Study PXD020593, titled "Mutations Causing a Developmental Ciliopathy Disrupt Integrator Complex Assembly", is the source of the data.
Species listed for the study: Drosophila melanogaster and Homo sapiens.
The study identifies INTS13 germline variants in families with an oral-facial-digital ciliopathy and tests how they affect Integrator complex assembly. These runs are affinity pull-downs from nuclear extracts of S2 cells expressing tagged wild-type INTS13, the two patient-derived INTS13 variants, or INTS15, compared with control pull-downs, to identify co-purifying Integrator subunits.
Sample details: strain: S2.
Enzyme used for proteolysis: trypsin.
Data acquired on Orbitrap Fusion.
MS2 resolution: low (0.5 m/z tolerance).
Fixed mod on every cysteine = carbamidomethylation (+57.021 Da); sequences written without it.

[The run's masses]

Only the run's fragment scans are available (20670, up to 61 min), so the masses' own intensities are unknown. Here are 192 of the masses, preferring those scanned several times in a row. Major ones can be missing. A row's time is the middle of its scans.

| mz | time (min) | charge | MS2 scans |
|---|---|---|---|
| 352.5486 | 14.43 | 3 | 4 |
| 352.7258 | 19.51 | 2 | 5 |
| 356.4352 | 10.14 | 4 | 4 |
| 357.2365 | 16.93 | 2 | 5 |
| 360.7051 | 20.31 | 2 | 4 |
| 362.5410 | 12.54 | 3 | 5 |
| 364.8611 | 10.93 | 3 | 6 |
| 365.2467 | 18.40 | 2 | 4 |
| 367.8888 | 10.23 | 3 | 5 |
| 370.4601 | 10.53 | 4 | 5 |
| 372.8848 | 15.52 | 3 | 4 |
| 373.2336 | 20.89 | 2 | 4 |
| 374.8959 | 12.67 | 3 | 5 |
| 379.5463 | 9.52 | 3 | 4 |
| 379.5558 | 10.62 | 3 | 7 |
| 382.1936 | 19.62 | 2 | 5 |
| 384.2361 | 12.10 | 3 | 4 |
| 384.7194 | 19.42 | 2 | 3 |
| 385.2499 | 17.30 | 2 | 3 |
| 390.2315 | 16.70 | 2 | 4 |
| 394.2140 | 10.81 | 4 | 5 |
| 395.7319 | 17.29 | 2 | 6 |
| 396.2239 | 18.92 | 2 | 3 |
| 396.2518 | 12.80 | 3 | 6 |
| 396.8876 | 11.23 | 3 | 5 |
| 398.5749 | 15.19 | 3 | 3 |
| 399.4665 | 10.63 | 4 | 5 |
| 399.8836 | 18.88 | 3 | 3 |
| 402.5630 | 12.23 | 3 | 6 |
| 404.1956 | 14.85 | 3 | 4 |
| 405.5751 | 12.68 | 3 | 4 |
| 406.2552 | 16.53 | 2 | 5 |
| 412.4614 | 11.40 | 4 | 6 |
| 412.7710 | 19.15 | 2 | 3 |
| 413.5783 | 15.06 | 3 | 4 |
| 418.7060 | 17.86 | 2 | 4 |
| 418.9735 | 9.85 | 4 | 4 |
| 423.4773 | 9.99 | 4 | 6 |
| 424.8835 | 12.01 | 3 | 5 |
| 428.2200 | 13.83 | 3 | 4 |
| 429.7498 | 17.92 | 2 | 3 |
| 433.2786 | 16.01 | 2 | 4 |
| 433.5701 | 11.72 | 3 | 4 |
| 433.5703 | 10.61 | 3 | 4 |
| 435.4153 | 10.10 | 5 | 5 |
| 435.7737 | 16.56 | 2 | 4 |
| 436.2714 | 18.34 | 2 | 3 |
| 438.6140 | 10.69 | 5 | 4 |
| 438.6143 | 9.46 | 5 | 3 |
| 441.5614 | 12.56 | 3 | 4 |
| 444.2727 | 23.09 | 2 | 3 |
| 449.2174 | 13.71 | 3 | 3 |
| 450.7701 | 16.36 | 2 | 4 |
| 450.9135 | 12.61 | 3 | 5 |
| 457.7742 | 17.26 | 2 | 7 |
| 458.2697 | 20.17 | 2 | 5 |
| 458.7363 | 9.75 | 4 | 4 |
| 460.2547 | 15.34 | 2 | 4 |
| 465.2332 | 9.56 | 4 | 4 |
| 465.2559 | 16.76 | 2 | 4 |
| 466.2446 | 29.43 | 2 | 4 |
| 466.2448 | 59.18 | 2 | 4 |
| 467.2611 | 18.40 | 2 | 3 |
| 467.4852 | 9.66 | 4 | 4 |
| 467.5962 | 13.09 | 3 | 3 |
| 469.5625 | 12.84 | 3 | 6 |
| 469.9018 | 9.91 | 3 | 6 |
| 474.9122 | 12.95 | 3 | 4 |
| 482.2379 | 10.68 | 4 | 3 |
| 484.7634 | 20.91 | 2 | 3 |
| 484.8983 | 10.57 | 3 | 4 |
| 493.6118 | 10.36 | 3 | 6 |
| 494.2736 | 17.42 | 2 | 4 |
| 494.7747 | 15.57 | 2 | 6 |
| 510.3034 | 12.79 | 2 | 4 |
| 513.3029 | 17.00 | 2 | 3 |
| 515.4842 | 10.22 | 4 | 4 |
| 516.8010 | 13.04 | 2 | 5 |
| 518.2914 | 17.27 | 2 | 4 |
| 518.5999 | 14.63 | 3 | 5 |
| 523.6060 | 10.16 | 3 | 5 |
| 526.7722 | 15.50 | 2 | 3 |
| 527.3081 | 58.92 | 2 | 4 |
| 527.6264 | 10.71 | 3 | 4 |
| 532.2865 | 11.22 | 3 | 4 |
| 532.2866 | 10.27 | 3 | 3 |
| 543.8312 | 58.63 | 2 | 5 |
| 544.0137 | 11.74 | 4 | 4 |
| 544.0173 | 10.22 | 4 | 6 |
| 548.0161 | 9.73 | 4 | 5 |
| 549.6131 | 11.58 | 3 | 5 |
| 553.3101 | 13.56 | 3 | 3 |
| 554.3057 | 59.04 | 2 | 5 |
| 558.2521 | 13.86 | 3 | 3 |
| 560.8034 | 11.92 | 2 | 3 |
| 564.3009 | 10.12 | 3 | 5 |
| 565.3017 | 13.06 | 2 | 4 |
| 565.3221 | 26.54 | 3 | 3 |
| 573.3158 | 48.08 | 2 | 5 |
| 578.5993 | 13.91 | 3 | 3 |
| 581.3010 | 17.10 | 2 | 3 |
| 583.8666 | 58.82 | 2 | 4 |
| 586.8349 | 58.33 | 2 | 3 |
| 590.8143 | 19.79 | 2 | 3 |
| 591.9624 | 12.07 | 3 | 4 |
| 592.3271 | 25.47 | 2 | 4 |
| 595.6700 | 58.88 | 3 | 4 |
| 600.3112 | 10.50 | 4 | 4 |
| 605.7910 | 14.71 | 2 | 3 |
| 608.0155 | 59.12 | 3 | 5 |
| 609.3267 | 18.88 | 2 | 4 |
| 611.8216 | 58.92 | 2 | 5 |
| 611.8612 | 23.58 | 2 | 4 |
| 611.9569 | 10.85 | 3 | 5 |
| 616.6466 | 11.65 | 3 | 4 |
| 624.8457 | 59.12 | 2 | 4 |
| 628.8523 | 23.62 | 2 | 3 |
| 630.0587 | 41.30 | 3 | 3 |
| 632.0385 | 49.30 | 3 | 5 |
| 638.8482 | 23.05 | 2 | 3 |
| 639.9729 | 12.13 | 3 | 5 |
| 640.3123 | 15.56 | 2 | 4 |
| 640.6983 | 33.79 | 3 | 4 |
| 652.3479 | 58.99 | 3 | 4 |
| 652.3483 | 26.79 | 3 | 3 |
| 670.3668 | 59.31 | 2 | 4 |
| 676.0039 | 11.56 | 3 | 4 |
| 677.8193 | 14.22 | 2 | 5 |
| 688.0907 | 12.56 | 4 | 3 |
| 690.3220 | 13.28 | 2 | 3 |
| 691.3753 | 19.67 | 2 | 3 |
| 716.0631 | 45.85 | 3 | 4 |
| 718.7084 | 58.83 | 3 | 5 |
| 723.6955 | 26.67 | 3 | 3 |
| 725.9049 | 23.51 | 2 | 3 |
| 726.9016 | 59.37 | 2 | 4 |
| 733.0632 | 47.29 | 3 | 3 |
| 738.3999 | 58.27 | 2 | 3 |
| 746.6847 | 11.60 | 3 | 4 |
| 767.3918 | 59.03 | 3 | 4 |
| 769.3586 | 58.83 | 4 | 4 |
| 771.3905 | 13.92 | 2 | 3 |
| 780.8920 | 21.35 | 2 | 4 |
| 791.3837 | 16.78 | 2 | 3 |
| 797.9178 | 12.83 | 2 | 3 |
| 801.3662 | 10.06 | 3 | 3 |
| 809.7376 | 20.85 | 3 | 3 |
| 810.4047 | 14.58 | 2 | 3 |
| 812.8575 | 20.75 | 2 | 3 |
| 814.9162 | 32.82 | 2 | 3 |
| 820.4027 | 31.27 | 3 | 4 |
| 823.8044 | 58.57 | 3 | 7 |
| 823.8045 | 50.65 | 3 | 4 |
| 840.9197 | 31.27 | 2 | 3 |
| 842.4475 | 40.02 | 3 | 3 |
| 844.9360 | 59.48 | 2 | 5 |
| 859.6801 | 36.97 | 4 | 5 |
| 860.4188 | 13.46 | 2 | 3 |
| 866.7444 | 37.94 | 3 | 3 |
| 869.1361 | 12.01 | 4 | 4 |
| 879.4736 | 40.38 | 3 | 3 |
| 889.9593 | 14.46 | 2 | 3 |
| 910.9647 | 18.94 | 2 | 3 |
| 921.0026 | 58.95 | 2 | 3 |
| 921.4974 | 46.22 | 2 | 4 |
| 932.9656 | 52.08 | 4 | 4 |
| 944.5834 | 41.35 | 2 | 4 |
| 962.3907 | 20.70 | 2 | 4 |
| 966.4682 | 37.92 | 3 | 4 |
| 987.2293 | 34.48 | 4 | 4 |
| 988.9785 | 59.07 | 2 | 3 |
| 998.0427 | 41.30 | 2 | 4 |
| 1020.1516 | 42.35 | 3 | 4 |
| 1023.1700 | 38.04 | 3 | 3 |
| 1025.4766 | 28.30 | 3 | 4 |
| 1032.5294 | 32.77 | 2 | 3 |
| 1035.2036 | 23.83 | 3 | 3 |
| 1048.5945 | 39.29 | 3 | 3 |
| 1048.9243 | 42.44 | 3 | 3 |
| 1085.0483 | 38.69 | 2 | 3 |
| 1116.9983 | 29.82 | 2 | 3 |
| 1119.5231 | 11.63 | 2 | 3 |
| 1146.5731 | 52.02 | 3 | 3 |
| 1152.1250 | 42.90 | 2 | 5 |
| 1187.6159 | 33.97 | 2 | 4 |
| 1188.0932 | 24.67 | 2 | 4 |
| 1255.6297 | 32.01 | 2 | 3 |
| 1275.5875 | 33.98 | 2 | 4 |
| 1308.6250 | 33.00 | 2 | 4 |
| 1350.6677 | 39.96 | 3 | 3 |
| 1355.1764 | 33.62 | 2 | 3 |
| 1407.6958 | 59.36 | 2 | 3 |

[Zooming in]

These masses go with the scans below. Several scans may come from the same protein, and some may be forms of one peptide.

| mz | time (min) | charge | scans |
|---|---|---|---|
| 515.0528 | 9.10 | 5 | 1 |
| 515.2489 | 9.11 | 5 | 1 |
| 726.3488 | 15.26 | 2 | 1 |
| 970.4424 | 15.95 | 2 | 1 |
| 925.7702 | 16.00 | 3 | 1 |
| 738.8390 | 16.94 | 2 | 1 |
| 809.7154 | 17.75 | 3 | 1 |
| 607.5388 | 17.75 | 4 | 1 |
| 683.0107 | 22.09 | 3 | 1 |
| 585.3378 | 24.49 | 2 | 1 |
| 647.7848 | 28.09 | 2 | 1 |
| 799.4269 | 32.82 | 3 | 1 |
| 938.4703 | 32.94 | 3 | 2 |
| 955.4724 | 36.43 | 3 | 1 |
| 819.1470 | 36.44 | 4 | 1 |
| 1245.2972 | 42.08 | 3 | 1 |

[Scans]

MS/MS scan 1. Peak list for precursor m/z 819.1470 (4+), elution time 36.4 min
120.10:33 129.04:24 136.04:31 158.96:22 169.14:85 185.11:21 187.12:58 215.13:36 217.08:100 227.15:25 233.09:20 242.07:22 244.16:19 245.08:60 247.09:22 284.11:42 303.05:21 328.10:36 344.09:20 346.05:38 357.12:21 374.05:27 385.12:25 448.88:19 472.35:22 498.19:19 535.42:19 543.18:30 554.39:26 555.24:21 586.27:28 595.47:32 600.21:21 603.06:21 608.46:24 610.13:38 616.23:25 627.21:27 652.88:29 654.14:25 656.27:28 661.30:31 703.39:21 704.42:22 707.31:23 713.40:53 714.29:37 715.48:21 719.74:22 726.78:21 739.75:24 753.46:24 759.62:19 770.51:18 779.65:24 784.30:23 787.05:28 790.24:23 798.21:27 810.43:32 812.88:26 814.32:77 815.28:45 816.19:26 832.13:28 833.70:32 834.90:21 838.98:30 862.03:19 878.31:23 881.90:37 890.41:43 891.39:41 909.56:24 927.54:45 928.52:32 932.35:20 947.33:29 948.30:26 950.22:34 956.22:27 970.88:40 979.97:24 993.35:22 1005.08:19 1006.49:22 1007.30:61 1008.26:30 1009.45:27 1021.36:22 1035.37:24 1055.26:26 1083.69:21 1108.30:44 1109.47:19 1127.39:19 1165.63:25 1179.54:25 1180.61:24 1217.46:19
Assigned peaks: imm Y at 136.04, a2 at 217.08, b2 at 245.08, y2 at 284.11, b3 at 346.05, y3 at 385.12, y4 at 498.19, y5 at 627.21, b12 2+ at 726.78, y6 at 790.24, b7-H2O at 798.21, y15 2+ at 862.03, b15 2+ at 890.41, y7-H2O at 932.35, y7 at 950.22, b16 2+ at 956.22, y17 2+ at 979.97, y8 at 1007.30, y8 isotope at 1008.26, b19 2+ at 1083.69, y9 at 1108.30, y9 isotope at 1109.47, y10 at 1179.54
Sequence: IMTLQDNEELQHVVEMIAATGCYEITHK
Confidence: near certain, 99%

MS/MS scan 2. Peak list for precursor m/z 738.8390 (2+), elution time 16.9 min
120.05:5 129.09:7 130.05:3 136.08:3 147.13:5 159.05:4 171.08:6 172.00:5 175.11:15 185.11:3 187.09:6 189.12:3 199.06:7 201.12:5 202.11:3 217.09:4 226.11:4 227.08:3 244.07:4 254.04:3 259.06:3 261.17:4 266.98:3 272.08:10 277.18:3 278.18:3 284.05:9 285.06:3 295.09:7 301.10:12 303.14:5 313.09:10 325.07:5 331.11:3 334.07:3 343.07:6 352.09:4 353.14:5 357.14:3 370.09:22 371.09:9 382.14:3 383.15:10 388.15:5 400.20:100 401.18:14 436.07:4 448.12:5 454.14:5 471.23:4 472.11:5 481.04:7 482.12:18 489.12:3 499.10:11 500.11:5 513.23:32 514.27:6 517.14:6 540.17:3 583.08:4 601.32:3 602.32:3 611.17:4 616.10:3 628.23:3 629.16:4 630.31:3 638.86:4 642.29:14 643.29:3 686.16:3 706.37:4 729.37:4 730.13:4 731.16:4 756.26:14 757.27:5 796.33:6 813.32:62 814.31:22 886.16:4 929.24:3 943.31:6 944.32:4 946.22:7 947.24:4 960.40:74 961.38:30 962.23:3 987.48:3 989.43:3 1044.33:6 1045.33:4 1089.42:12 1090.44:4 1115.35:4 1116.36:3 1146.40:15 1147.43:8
Assigned peaks: imm F at 120.05, y1 at 175.11, b2-H2O at 199.06, b2 at 217.09, b3-H2O at 313.09, b3 at 331.11, b4-H2O at 370.09, y3-H2O at 382.14, y3-NH3 at 383.15, b4 at 388.15, y3 at 400.20, y3 isotope at 401.18, a5 at 489.12, b5-H2O at 499.10, y4 at 513.23, y4 isotope at 514.27, b5 at 517.14, y5 at 642.29, y5 isotope at 643.29, y6 at 756.26, y6 isotope at 757.27, y7-NH3 at 796.33, y7 at 813.32, y7 isotope at 814.31, b9-H2O at 946.22, y8 at 960.40, y8 isotope at 961.38, y9 at 1089.42, y9 isotope at 1090.44, y10 at 1146.40, y10 isotope at 1147.43
Sequence: ESNGEFGNELPQR
Confidence: near certain, 99%

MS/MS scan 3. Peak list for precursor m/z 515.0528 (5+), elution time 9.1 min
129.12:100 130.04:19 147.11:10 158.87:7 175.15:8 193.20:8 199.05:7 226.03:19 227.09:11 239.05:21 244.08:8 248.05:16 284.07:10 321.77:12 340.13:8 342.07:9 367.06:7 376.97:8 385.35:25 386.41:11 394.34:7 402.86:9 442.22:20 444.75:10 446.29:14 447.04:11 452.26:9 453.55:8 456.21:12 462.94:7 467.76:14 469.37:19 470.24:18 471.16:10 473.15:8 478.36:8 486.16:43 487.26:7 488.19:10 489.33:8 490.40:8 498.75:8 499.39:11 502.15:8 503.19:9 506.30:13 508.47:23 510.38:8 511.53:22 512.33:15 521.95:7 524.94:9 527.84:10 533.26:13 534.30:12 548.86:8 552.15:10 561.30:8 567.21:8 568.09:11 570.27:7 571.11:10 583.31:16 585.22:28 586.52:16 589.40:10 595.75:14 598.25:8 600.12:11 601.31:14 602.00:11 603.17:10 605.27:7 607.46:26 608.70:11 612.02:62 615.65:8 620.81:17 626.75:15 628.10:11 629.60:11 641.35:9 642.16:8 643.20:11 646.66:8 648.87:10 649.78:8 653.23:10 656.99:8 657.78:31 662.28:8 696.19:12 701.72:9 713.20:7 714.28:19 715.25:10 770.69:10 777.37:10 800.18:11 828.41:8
Assigned peaks: y1-H2O at 129.12, y1 at 147.11, b2 at 226.03, y2 at 248.05, y3-H2O at 367.06, y4 at 486.16, y4 isotope at 487.26, y5-H2O at 567.21, y5 at 585.22, b5 at 598.25, y11 2+ at 657.78, y6 at 714.28, y6 isotope at 715.25
Sequence: KPEDKGNGESSKPKDEMEVTHTK
Confidence: near certain, 99%

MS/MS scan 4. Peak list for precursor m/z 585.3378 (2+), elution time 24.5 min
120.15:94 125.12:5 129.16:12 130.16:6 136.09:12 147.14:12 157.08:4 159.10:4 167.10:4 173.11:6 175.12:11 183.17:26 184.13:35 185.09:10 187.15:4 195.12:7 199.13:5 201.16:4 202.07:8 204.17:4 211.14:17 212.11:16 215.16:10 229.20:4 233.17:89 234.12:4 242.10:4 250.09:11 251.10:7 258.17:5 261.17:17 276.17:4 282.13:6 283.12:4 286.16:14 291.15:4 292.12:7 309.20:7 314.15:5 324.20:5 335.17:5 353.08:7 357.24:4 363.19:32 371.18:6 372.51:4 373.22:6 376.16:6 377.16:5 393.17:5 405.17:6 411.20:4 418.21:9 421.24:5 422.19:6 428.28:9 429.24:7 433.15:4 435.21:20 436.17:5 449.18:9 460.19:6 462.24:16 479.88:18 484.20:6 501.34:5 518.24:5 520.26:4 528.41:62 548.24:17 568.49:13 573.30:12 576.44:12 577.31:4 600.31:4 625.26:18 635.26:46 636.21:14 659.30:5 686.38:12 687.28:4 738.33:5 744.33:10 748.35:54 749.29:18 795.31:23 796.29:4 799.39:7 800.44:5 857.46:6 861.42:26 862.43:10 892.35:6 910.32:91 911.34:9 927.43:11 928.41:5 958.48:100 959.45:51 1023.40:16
Assigned peaks: imm Y at 136.09, y1-H2O at 157.08, y1 at 175.12, a2 at 184.13, b3-H2O at 291.15, b3-NH3 at 292.12, b4-NH3 at 405.17, y3-NH3 at 418.21, b4 at 422.19, y3 at 435.21, y3 isotope at 436.17, y8 2+ at 479.88, b5-NH3 at 518.24, y9 2+ at 528.41, y4 at 548.24, precursor-H2O 2+ at 576.44, y5 at 635.26, y5 isotope at 636.21, y6 at 748.35, y6 isotope at 749.29, y7 at 861.42, y7 isotope at 862.43, y8 at 958.48, y8 isotope at 959.45
Sequence: NPPIISLPYR
Confidence: near certain, 99%

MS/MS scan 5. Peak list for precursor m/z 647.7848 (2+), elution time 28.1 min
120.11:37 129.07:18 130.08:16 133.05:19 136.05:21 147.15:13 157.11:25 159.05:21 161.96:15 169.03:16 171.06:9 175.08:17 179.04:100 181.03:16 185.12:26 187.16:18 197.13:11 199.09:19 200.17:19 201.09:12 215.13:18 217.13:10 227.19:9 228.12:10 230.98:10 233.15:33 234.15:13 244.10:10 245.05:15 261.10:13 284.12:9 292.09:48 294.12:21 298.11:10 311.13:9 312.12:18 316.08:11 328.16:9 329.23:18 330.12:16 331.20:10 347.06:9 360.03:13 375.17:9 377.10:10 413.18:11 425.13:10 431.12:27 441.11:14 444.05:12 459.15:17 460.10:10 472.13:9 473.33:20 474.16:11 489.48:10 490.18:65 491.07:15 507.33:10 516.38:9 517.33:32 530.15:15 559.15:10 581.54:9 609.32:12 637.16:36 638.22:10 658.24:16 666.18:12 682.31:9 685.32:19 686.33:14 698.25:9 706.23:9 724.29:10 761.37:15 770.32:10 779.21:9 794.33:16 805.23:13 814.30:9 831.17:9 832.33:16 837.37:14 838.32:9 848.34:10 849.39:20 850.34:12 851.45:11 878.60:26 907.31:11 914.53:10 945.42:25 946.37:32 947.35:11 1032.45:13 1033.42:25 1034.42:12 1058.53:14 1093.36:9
Assigned peaks: imm F at 120.11, y1 at 179.04, a2 at 187.16, b2-H2O at 197.13, b2 at 215.13, y2 at 292.09, b3-H2O at 312.12, a4 at 431.12, b4-H2O at 441.11, b4 at 459.15, y4 at 490.18, y4 isotope at 491.07, b5 at 530.15, y5 at 637.16, y5 isotope at 638.22, b6 at 658.24, b7 at 805.23
Sequence: VDDEAQFPTLC
Confidence: near certain, 99%

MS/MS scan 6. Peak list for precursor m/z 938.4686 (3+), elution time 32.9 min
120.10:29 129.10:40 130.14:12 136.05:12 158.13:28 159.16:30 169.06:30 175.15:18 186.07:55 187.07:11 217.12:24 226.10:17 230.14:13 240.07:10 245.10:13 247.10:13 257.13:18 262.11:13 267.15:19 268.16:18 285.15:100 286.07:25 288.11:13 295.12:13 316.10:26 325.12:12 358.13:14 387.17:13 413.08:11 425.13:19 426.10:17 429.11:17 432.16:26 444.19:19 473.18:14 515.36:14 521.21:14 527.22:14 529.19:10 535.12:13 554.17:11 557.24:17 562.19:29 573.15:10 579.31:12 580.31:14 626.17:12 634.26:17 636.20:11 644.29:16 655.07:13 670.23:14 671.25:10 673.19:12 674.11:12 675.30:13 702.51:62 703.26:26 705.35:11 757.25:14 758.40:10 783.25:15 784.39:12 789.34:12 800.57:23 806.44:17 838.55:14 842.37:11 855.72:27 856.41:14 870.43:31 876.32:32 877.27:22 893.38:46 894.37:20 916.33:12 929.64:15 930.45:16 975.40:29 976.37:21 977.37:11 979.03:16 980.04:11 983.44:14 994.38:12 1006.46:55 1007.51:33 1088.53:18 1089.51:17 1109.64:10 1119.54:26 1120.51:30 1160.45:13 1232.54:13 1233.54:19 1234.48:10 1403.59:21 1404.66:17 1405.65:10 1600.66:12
Assigned peaks: imm F at 120.10, imm Y at 136.05, a2 or y1-NH3 at 158.13, b2-NH3 at 169.06, y1 at 175.15, b2 at 186.07, y2-NH3 at 245.10, a3 at 257.13, y2 at 262.11, b3 at 285.15, y3 at 425.13, b4 at 432.16, y4 at 562.19, b5 at 579.31, y10 2+ at 580.31, y5 at 675.30, y12 2+ at 702.51, y6 at 789.34, y14 2+ at 800.57, y7 at 876.32, y7 isotope at 877.27, y8 at 975.40, y8 isotope at 976.37, y17 2+ at 979.03, y9 at 1088.53, y12 at 1403.59, y12 isotope at 1404.66
Sequence: NAVFFYDTQQPVPFAIVSNIHYSR
Confidence: near certain, 99%

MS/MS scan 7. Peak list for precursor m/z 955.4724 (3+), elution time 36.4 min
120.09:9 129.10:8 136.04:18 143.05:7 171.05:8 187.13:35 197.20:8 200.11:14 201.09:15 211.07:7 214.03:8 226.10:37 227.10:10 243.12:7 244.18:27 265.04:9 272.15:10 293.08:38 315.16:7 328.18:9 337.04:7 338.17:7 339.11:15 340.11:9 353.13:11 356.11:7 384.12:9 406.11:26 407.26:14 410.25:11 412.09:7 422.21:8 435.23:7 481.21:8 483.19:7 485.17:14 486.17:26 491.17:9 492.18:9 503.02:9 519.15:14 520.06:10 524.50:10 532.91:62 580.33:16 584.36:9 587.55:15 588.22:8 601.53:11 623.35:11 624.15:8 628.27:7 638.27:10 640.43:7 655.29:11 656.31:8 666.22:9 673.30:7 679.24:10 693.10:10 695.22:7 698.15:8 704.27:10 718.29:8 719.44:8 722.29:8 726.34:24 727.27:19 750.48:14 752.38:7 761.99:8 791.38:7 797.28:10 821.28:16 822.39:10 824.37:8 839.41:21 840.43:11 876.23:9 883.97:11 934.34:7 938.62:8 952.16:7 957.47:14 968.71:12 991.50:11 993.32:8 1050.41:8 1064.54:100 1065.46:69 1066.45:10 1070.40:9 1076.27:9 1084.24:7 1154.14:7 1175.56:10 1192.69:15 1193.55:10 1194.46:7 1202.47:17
Assigned peaks: imm F at 120.09, y2-H2O at 226.10, y5 2+ at 243.12, y2 at 244.18, a2 at 265.04, b2 at 293.08, y3 at 315.16, y7 2+ at 328.18, b3 at 406.11, y5 at 485.17, a4 at 491.17, b4 at 519.15, y11 2+ at 532.91, y6 at 584.36, y7-NH3 or a5 at 638.27, y7 at 655.29, b5 at 666.22, y8 at 726.34, b6 at 797.28, y9 at 839.41, y9 isotope at 840.43, y11 at 1064.54, y11 isotope at 1065.46, b19 2+ at 1070.40, y12-NH3 at 1175.56, y12 at 1192.69, y12 isotope at 1193.55
Sequence: YELLFMDDDDSSGLAQPQIAAVVAAPK
Confidence: near certain, 99%

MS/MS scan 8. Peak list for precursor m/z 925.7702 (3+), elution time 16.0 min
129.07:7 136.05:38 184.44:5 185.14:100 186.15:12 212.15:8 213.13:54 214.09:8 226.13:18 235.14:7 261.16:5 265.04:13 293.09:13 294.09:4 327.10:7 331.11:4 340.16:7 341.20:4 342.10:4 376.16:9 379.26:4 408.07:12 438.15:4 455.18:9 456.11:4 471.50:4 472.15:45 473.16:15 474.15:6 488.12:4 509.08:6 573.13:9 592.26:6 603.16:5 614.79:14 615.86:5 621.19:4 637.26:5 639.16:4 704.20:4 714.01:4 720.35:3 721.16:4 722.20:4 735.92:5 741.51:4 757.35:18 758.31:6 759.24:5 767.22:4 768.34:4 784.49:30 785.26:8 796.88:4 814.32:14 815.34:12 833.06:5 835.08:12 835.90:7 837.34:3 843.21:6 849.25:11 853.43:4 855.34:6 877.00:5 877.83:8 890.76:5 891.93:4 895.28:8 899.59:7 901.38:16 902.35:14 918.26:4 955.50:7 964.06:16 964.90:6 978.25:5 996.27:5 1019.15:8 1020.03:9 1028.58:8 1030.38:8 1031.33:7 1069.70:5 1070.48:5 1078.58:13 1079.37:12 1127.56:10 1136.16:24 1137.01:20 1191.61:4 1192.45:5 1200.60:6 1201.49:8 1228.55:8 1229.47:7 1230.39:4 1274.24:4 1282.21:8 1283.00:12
Assigned peaks: y1-H2O at 129.07, imm Y at 136.05, a2 at 185.14, b2 at 213.13, y2 at 261.16, b3 at 376.16, y4-NH3 at 455.18, y4 at 472.15, y4 isotope at 473.16, y5 at 573.13, y12 2+ at 614.79, y14 2+ at 735.92, y7 at 757.35, y7 isotope at 758.31, y15 2+ at 784.49, y8 at 814.32, y16 2+ at 835.08, b7 at 849.25, y9 at 901.38, y18 2+ at 964.06, y10 at 1030.38, y10 isotope at 1031.33, y20 2+ at 1078.58, y21 2+ at 1136.16, y22 2+ at 1200.60, b22 2+ at 1201.49, y12 at 1228.55, y12 isotope at 1229.47, y23 2+ at 1282.21
Sequence: LVYEDTQEETPKNPTESGPSTPNNK
Confidence: near certain, 99%

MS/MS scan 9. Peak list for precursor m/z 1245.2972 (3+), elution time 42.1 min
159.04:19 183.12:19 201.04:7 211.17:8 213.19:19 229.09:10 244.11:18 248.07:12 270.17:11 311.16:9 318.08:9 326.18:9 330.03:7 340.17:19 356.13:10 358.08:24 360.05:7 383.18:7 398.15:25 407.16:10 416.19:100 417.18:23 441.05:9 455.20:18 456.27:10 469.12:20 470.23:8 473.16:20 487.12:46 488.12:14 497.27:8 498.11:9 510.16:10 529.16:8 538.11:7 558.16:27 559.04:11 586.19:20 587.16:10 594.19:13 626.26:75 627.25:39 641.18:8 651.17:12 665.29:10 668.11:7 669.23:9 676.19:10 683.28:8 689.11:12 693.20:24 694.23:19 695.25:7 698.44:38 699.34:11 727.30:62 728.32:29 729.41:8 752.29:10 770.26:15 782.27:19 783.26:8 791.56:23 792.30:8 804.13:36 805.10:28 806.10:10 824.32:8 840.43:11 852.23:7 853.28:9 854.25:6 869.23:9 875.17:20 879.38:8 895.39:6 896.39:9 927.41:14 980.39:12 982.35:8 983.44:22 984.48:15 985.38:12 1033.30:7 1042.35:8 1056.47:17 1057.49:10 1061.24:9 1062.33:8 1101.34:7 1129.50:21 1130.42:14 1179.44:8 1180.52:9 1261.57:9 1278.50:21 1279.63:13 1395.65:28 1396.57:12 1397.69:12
Assigned peaks: imm W at 159.04, b2 at 213.19, y2 at 248.07, b3 at 326.18, y4-H2O at 398.15, y4 at 416.19, y4 isotope at 417.18, b4 at 455.20, y5 at 529.16, b5 at 586.19, y6 at 626.26, y6 isotope at 627.25, b6-H2O at 665.29, b6 at 683.28, y13 2+ at 698.44, y7 at 727.30, y7 isotope at 728.32, b7 at 782.27, b7 isotope at 783.26, y14 2+ at 791.56, y8 at 840.43, b8-NH3 at 879.38, b8 at 896.39, y9 at 927.41, b9 at 983.44, b9 isotope at 984.48, y10 at 1056.47, y10 isotope at 1057.49, b11 at 1179.44, b12-NH3 at 1261.57, y23 2+ or b12 at 1278.50, y13 at 1395.65, y13 isotope at 1396.57
Sequence: VLIEMPVNSPVVPMEEAMDAWPLEESITPLPATK
Confidence: near certain, 99%

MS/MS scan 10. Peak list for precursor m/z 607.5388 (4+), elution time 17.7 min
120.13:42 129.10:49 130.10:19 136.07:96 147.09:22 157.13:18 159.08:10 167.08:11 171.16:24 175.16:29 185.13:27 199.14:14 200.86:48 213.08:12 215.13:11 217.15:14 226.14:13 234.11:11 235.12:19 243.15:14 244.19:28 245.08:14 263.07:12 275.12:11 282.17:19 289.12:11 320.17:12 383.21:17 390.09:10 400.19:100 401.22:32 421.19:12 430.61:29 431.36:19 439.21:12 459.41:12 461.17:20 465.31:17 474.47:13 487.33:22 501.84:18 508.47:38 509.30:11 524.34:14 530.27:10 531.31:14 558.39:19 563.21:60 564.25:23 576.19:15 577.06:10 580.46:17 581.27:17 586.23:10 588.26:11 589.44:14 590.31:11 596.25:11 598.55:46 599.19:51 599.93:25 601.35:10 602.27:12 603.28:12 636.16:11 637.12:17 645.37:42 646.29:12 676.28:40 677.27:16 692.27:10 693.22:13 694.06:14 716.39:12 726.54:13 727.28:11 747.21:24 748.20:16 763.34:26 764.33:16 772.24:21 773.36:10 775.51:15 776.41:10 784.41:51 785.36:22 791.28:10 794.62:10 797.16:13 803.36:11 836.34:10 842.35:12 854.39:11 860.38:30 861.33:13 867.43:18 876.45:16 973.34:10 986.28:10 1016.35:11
Assigned peaks: b2 2+ at 129.10, imm Y at 136.07, y1 at 175.16, y3 at 400.19, y3 isotope at 401.22, b9 2+ at 524.34, y4 at 563.21, y4 isotope at 564.25, b11 2+ at 645.37, y5 at 676.28, y5 isotope at 677.27, y6 at 763.34, y6 isotope at 764.33, b13 2+ at 784.41, b7 at 803.36, y7-H2O at 842.35, y7 at 860.38, y7 isotope at 861.33, b15 2+ at 876.45
Sequence: KKESNSEDELEYDPSLYPQR
Confidence: near certain, 99%

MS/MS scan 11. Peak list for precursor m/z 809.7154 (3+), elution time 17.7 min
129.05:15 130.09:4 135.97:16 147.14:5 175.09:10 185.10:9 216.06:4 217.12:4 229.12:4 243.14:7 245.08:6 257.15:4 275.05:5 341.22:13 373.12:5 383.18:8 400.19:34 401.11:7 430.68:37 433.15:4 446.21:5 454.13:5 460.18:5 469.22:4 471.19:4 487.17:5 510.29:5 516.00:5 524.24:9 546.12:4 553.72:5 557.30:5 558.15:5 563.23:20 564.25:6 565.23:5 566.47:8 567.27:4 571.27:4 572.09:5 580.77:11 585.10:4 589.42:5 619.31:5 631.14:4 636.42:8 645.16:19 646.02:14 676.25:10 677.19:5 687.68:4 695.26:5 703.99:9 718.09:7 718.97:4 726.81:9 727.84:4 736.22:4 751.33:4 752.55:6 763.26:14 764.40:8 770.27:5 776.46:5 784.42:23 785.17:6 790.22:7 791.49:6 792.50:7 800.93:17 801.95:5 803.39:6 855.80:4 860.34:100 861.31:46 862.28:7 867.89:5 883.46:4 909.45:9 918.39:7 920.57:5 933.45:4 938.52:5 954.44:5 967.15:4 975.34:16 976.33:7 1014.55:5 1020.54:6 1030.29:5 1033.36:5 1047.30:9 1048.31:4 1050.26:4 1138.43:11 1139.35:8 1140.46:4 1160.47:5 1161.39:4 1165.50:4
The same neutral mass as scan 10, in a different charge state and at about the same time. Recurring here: that scan's b11 2+, b13 2+, y1, y3, y4, y5, y6 and y7.
Assigned peaks: b2 2+ at 129.05, imm Y at 135.97, y1 at 175.09, a2 at 229.12, b2 at 257.15, y3-NH3 at 383.18, y3 at 400.19, y3 isotope at 401.11, b11 3+ or y7 2+ at 430.68, b9 2+ at 524.24, y4-NH3 at 546.12, y4 at 563.23, y4 isotope at 564.25, b10 2+ at 580.77, b11 2+ at 645.16, y5 at 676.25, y5 isotope at 677.19, b12 2+ at 726.81, y6 at 763.26, y6 isotope at 764.40, b13 2+ at 784.42, y7 at 860.34, y7 isotope at 861.31, b8 at 918.39, y8 at 975.34, y8 isotope at 976.33, b9-NH3 at 1030.29, b9 at 1047.30, b9 isotope at 1048.31, y9 at 1138.43, y9 isotope at 1139.35, b10 at 1160.47, b10 isotope at 1161.39
Sequence: KKESNSEDELEYDPSLYPQR
Confidence: near certain, 99%

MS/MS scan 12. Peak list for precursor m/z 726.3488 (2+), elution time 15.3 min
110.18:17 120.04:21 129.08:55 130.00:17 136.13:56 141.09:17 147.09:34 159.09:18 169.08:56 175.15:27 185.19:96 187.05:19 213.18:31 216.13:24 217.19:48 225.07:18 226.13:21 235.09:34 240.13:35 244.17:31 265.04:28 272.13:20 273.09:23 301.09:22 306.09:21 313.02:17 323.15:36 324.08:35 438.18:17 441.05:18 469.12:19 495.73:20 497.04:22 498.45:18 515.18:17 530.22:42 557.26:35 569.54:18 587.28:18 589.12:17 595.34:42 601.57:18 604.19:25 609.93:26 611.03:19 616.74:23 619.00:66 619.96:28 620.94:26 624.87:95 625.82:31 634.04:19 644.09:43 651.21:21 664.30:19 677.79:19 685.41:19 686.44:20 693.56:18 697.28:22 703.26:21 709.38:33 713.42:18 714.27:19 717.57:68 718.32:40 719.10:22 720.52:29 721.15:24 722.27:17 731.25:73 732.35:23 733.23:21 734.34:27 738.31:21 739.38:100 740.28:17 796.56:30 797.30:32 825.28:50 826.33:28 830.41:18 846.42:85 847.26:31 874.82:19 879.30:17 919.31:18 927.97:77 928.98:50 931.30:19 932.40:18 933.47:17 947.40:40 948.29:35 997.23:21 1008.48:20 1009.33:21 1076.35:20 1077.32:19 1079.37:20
Assigned peaks: y1-H2O at 129.08, imm Y at 136.13, y1 at 147.09, a2 at 185.19, b2 at 213.18, y2-H2O at 226.13, y2 at 244.17, b6-H2O at 703.26, precursor-H2O 2+ at 717.57, b6 at 721.15, y6 at 731.25, y6 isotope at 732.35, y8 at 947.40, y9 at 1076.35
Sequence: LVYEDTQEETPK
Confidence: near certain, 99%

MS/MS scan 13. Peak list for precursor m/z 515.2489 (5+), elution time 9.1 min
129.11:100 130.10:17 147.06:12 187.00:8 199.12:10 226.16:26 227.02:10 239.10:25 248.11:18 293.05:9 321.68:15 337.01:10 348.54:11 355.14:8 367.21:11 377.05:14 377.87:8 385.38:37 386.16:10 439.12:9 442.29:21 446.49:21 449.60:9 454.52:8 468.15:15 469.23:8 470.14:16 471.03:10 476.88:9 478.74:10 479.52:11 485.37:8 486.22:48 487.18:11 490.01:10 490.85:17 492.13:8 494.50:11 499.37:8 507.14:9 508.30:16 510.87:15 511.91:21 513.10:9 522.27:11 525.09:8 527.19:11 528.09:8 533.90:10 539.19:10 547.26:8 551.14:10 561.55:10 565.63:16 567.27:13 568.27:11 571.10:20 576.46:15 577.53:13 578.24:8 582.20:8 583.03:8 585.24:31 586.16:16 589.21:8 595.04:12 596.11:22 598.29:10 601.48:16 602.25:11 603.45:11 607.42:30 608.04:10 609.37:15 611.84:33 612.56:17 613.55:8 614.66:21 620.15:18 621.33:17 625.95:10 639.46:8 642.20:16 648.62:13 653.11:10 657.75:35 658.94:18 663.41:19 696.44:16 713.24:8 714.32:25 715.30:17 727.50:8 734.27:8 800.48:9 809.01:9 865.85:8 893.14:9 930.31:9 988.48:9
Against scan 3, the neutral mass is about 0.98 Da heavier. The peaks in common include that scan's b2, b5, y1, y2, y4, y5, y6 and y11 2+.
Assigned peaks: y1-H2O at 129.11, y1 at 147.06, b2 at 226.16, y2 at 248.11, b3 at 355.14, y3-H2O at 367.21, y3 or b7 2+ at 385.38, b4 at 470.14, y4 at 486.22, y4 isotope at 487.18, b10 2+ at 522.27, y5-H2O at 567.27, y5 at 585.24, y5 isotope at 586.16, b5 at 598.29, y11 2+ at 657.75, y6 at 714.32, y14 2+ at 809.01
Sequence: KPEDKGN(deam)GESSKPKDEMEVTHTK
Confidence: very likely, 90%

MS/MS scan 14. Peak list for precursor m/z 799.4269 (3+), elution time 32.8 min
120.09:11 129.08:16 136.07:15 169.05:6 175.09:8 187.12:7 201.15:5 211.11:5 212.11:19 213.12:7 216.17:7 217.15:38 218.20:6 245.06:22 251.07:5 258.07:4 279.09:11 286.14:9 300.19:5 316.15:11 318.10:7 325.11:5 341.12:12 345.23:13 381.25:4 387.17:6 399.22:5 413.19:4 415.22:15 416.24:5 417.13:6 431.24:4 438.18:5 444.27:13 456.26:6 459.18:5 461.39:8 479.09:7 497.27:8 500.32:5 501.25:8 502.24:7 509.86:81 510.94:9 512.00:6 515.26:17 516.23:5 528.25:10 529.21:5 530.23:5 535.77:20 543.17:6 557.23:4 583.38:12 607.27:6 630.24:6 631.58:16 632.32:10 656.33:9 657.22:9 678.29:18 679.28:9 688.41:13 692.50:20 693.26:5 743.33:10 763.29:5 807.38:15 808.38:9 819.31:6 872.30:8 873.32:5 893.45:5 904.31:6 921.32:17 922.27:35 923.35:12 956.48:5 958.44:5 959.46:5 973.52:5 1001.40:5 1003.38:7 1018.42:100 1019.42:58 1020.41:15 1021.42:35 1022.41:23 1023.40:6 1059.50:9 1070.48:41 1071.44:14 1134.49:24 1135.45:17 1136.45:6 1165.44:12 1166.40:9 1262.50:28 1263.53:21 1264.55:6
Assigned peaks: imm F at 120.09, imm Y at 136.07, y1 at 175.09, a2 at 251.07, y5 2+ at 258.07, b2 at 279.09, y3 at 345.23, y4 at 444.27, b4 at 479.09, y5-H2O at 497.27, y9 2+ at 509.86, y5 at 515.26, y5 isotope at 516.23, y10 2+ at 583.38, y11 2+ at 631.58, y6 at 678.29, y6 isotope at 679.28, y12 2+ at 688.41, y7 at 807.38, y7 isotope at 808.38, y8 at 921.32, b8 at 922.27, b8 isotope at 923.35, y9-NH3 at 1001.40, y9 at 1018.42, y9 isotope at 1019.42, b9 at 1021.42, b9 isotope at 1022.41, y19 2+ at 1059.50, b10 at 1134.49, b10 isotope at 1135.45, y10 at 1165.44, y10 isotope at 1166.40, y11 at 1262.50, y11 isotope at 1263.53
Sequence: YDLSKPAFVLPFPNEYAVAVR
Confidence: near certain, 99%

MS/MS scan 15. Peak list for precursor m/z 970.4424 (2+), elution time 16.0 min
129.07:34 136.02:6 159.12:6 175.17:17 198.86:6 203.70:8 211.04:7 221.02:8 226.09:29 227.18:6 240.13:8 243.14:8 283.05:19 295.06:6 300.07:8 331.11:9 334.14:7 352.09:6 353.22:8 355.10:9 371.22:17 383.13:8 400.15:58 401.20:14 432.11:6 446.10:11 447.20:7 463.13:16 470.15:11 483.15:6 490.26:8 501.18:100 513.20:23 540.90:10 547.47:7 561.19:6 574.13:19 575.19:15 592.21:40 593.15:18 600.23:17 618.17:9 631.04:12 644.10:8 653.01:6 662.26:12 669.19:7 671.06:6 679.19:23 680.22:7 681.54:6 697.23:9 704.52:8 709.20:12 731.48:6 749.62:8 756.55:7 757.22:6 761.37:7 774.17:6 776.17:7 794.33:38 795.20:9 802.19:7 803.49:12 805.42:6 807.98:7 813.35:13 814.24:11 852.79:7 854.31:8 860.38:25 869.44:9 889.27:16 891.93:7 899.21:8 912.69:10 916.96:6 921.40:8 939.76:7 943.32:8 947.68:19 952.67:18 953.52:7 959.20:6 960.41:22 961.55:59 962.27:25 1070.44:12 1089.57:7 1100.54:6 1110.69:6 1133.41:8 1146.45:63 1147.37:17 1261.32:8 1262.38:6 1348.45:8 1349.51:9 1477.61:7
Compared with scan 2, this peptide measures about 463.21 Da heavier. The peaks in common include scan 2's y1, y3, y4, y7, y8, y9 and y10. Shifted by that mass: that scan's b3 to 794.33 (b7 here).
Assigned peaks: y1 at 175.17, b2 at 221.02, y3-NH3 at 383.13, y3 at 400.15, y3 isotope at 401.20, b4-NH3 at 446.10, b4 at 463.13, y4 at 513.20, b5-H2O at 574.13, b5 at 592.21, b5 isotope at 593.15, b6-NH3 at 662.26, b6 at 679.19, b6 isotope at 680.22, b7-H2O at 776.17, b7 at 794.33, b7 isotope at 795.20, y14 2+ at 803.49, y7 at 813.35, y15 2+ at 860.38, y8-NH3 at 943.32, y8 at 960.41, precursor-H2O 2+ at 961.55, b9-H2O at 962.27, y9 at 1089.57, y10 at 1146.45, y10 isotope at 1147.37, y12 at 1348.45, y13 at 1477.61
Sequence: YGNKESN(deam)GEFGNELPQR
Confidence: near certain, 98%

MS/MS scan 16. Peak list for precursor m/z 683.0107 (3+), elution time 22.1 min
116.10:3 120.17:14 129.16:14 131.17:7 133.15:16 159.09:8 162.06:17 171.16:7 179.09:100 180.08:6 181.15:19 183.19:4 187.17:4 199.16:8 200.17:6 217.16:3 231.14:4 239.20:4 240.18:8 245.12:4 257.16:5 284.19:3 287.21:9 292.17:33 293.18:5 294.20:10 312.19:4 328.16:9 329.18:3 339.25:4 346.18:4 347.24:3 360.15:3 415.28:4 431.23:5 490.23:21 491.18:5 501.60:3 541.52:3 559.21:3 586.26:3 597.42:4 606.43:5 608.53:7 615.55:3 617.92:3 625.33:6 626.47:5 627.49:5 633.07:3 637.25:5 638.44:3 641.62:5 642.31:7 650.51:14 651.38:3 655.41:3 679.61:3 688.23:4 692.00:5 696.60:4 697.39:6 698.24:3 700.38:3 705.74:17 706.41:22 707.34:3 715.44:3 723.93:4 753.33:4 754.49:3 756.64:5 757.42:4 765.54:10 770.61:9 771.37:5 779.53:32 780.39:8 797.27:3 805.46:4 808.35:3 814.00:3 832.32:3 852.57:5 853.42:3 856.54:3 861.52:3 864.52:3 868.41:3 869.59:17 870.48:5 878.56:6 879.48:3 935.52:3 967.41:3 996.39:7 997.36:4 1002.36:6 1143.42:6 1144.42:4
Compared with scan 5, the neutral mass is about 752.46 Da heavier. Shared peaks include that scan's y1, y2, y4 and y5.
Assigned peaks: imm F at 120.17, b2 at 159.09, y1-NH3 at 162.06, y1 at 179.09, b4-H2O 2+ at 199.16, b3 at 287.21, y2 at 292.17, b4 at 415.28, y4 at 490.23, y4 isotope at 491.18, b6 at 625.33, y5 at 637.25, y5 isotope at 638.44, b13 2+ at 705.74, y6 at 765.54, b14-H2O 2+ at 770.61, b14 2+ at 779.53, b8 at 852.57, b8 isotope at 853.42, b16-H2O 2+ at 869.59
Sequence: SAQKPLKVDDEAQFPTLC
Confidence: near certain, 99%

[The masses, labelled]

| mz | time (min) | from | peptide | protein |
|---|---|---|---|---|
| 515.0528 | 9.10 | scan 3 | KPEDKGNGESSKPKDEMEVTHTK | Caf1-105-RA |
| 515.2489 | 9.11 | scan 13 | KPEDKGN(deam)GESSKPKDEMEVTHTK | Caf1-105-RA |
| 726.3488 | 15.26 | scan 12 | LVYEDTQEETPK | Caf1-105-RA |
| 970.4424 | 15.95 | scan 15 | YGNKESN(deam)GEFGNELPQR | FI06040p (B5RIY3) |
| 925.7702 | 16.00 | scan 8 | LVYEDTQEETPKNPTESGPSTPNNK | Caf1-105-RA |
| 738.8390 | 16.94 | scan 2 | ESNGEFGNELPQR | FI06040p (B5RIY3) |
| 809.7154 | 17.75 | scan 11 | KKESNSEDELEYDPSLYPQR | FI06040p (B5RIY3) |
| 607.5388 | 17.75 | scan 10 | KKESNSEDELEYDPSLYPQR | FI06040p (B5RIY3) |
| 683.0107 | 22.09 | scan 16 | SAQKPLKVDDEAQFPTLC | FI06040p (B5RIY3) |
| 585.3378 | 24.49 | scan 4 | NPPIISLPYR | Caf1-105-RA |
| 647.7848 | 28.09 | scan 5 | VDDEAQFPTLC | FI06040p (B5RIY3) |
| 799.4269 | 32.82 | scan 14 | YDLSKPAFVLPFPNEYAVAVR | Caf1-105-RA |
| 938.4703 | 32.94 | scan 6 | NAVFFYDTQQPVPFAIVSNIHYSR | Caf1-105-RA |
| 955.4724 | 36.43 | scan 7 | YELLFMDDDDSSGLAQPQIAAVVAAPK | FI06040p (B5RIY3) |
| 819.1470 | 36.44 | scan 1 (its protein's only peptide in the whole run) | IMTLQDNEELQHVVEMIAATGCYEITHK | ear (rests on one peptide) |
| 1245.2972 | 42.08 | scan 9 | VLIEMPVNSPVVPMEEAMDAWPLEESITPLPATK | Caf1-105-RA |

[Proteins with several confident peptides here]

- Scans 2, 5, 7, 10, 11, 15 and 16: 6 peptides of FI06040p (CG11844-RB, B5RIY3). These scans cover residues 48-74, 147-163, 298-317 and 434-451 of its 451 residues.
- Scans 3, 4, 6, 8, 9, 12, 13 and 14: 7 peptides of MIP13707p (Caf1-105-RA, D0IQL0). These scans cover residues 280-300, 316-325, 334-357, 513-535, 634-667 and 702-726 of its 747 residues.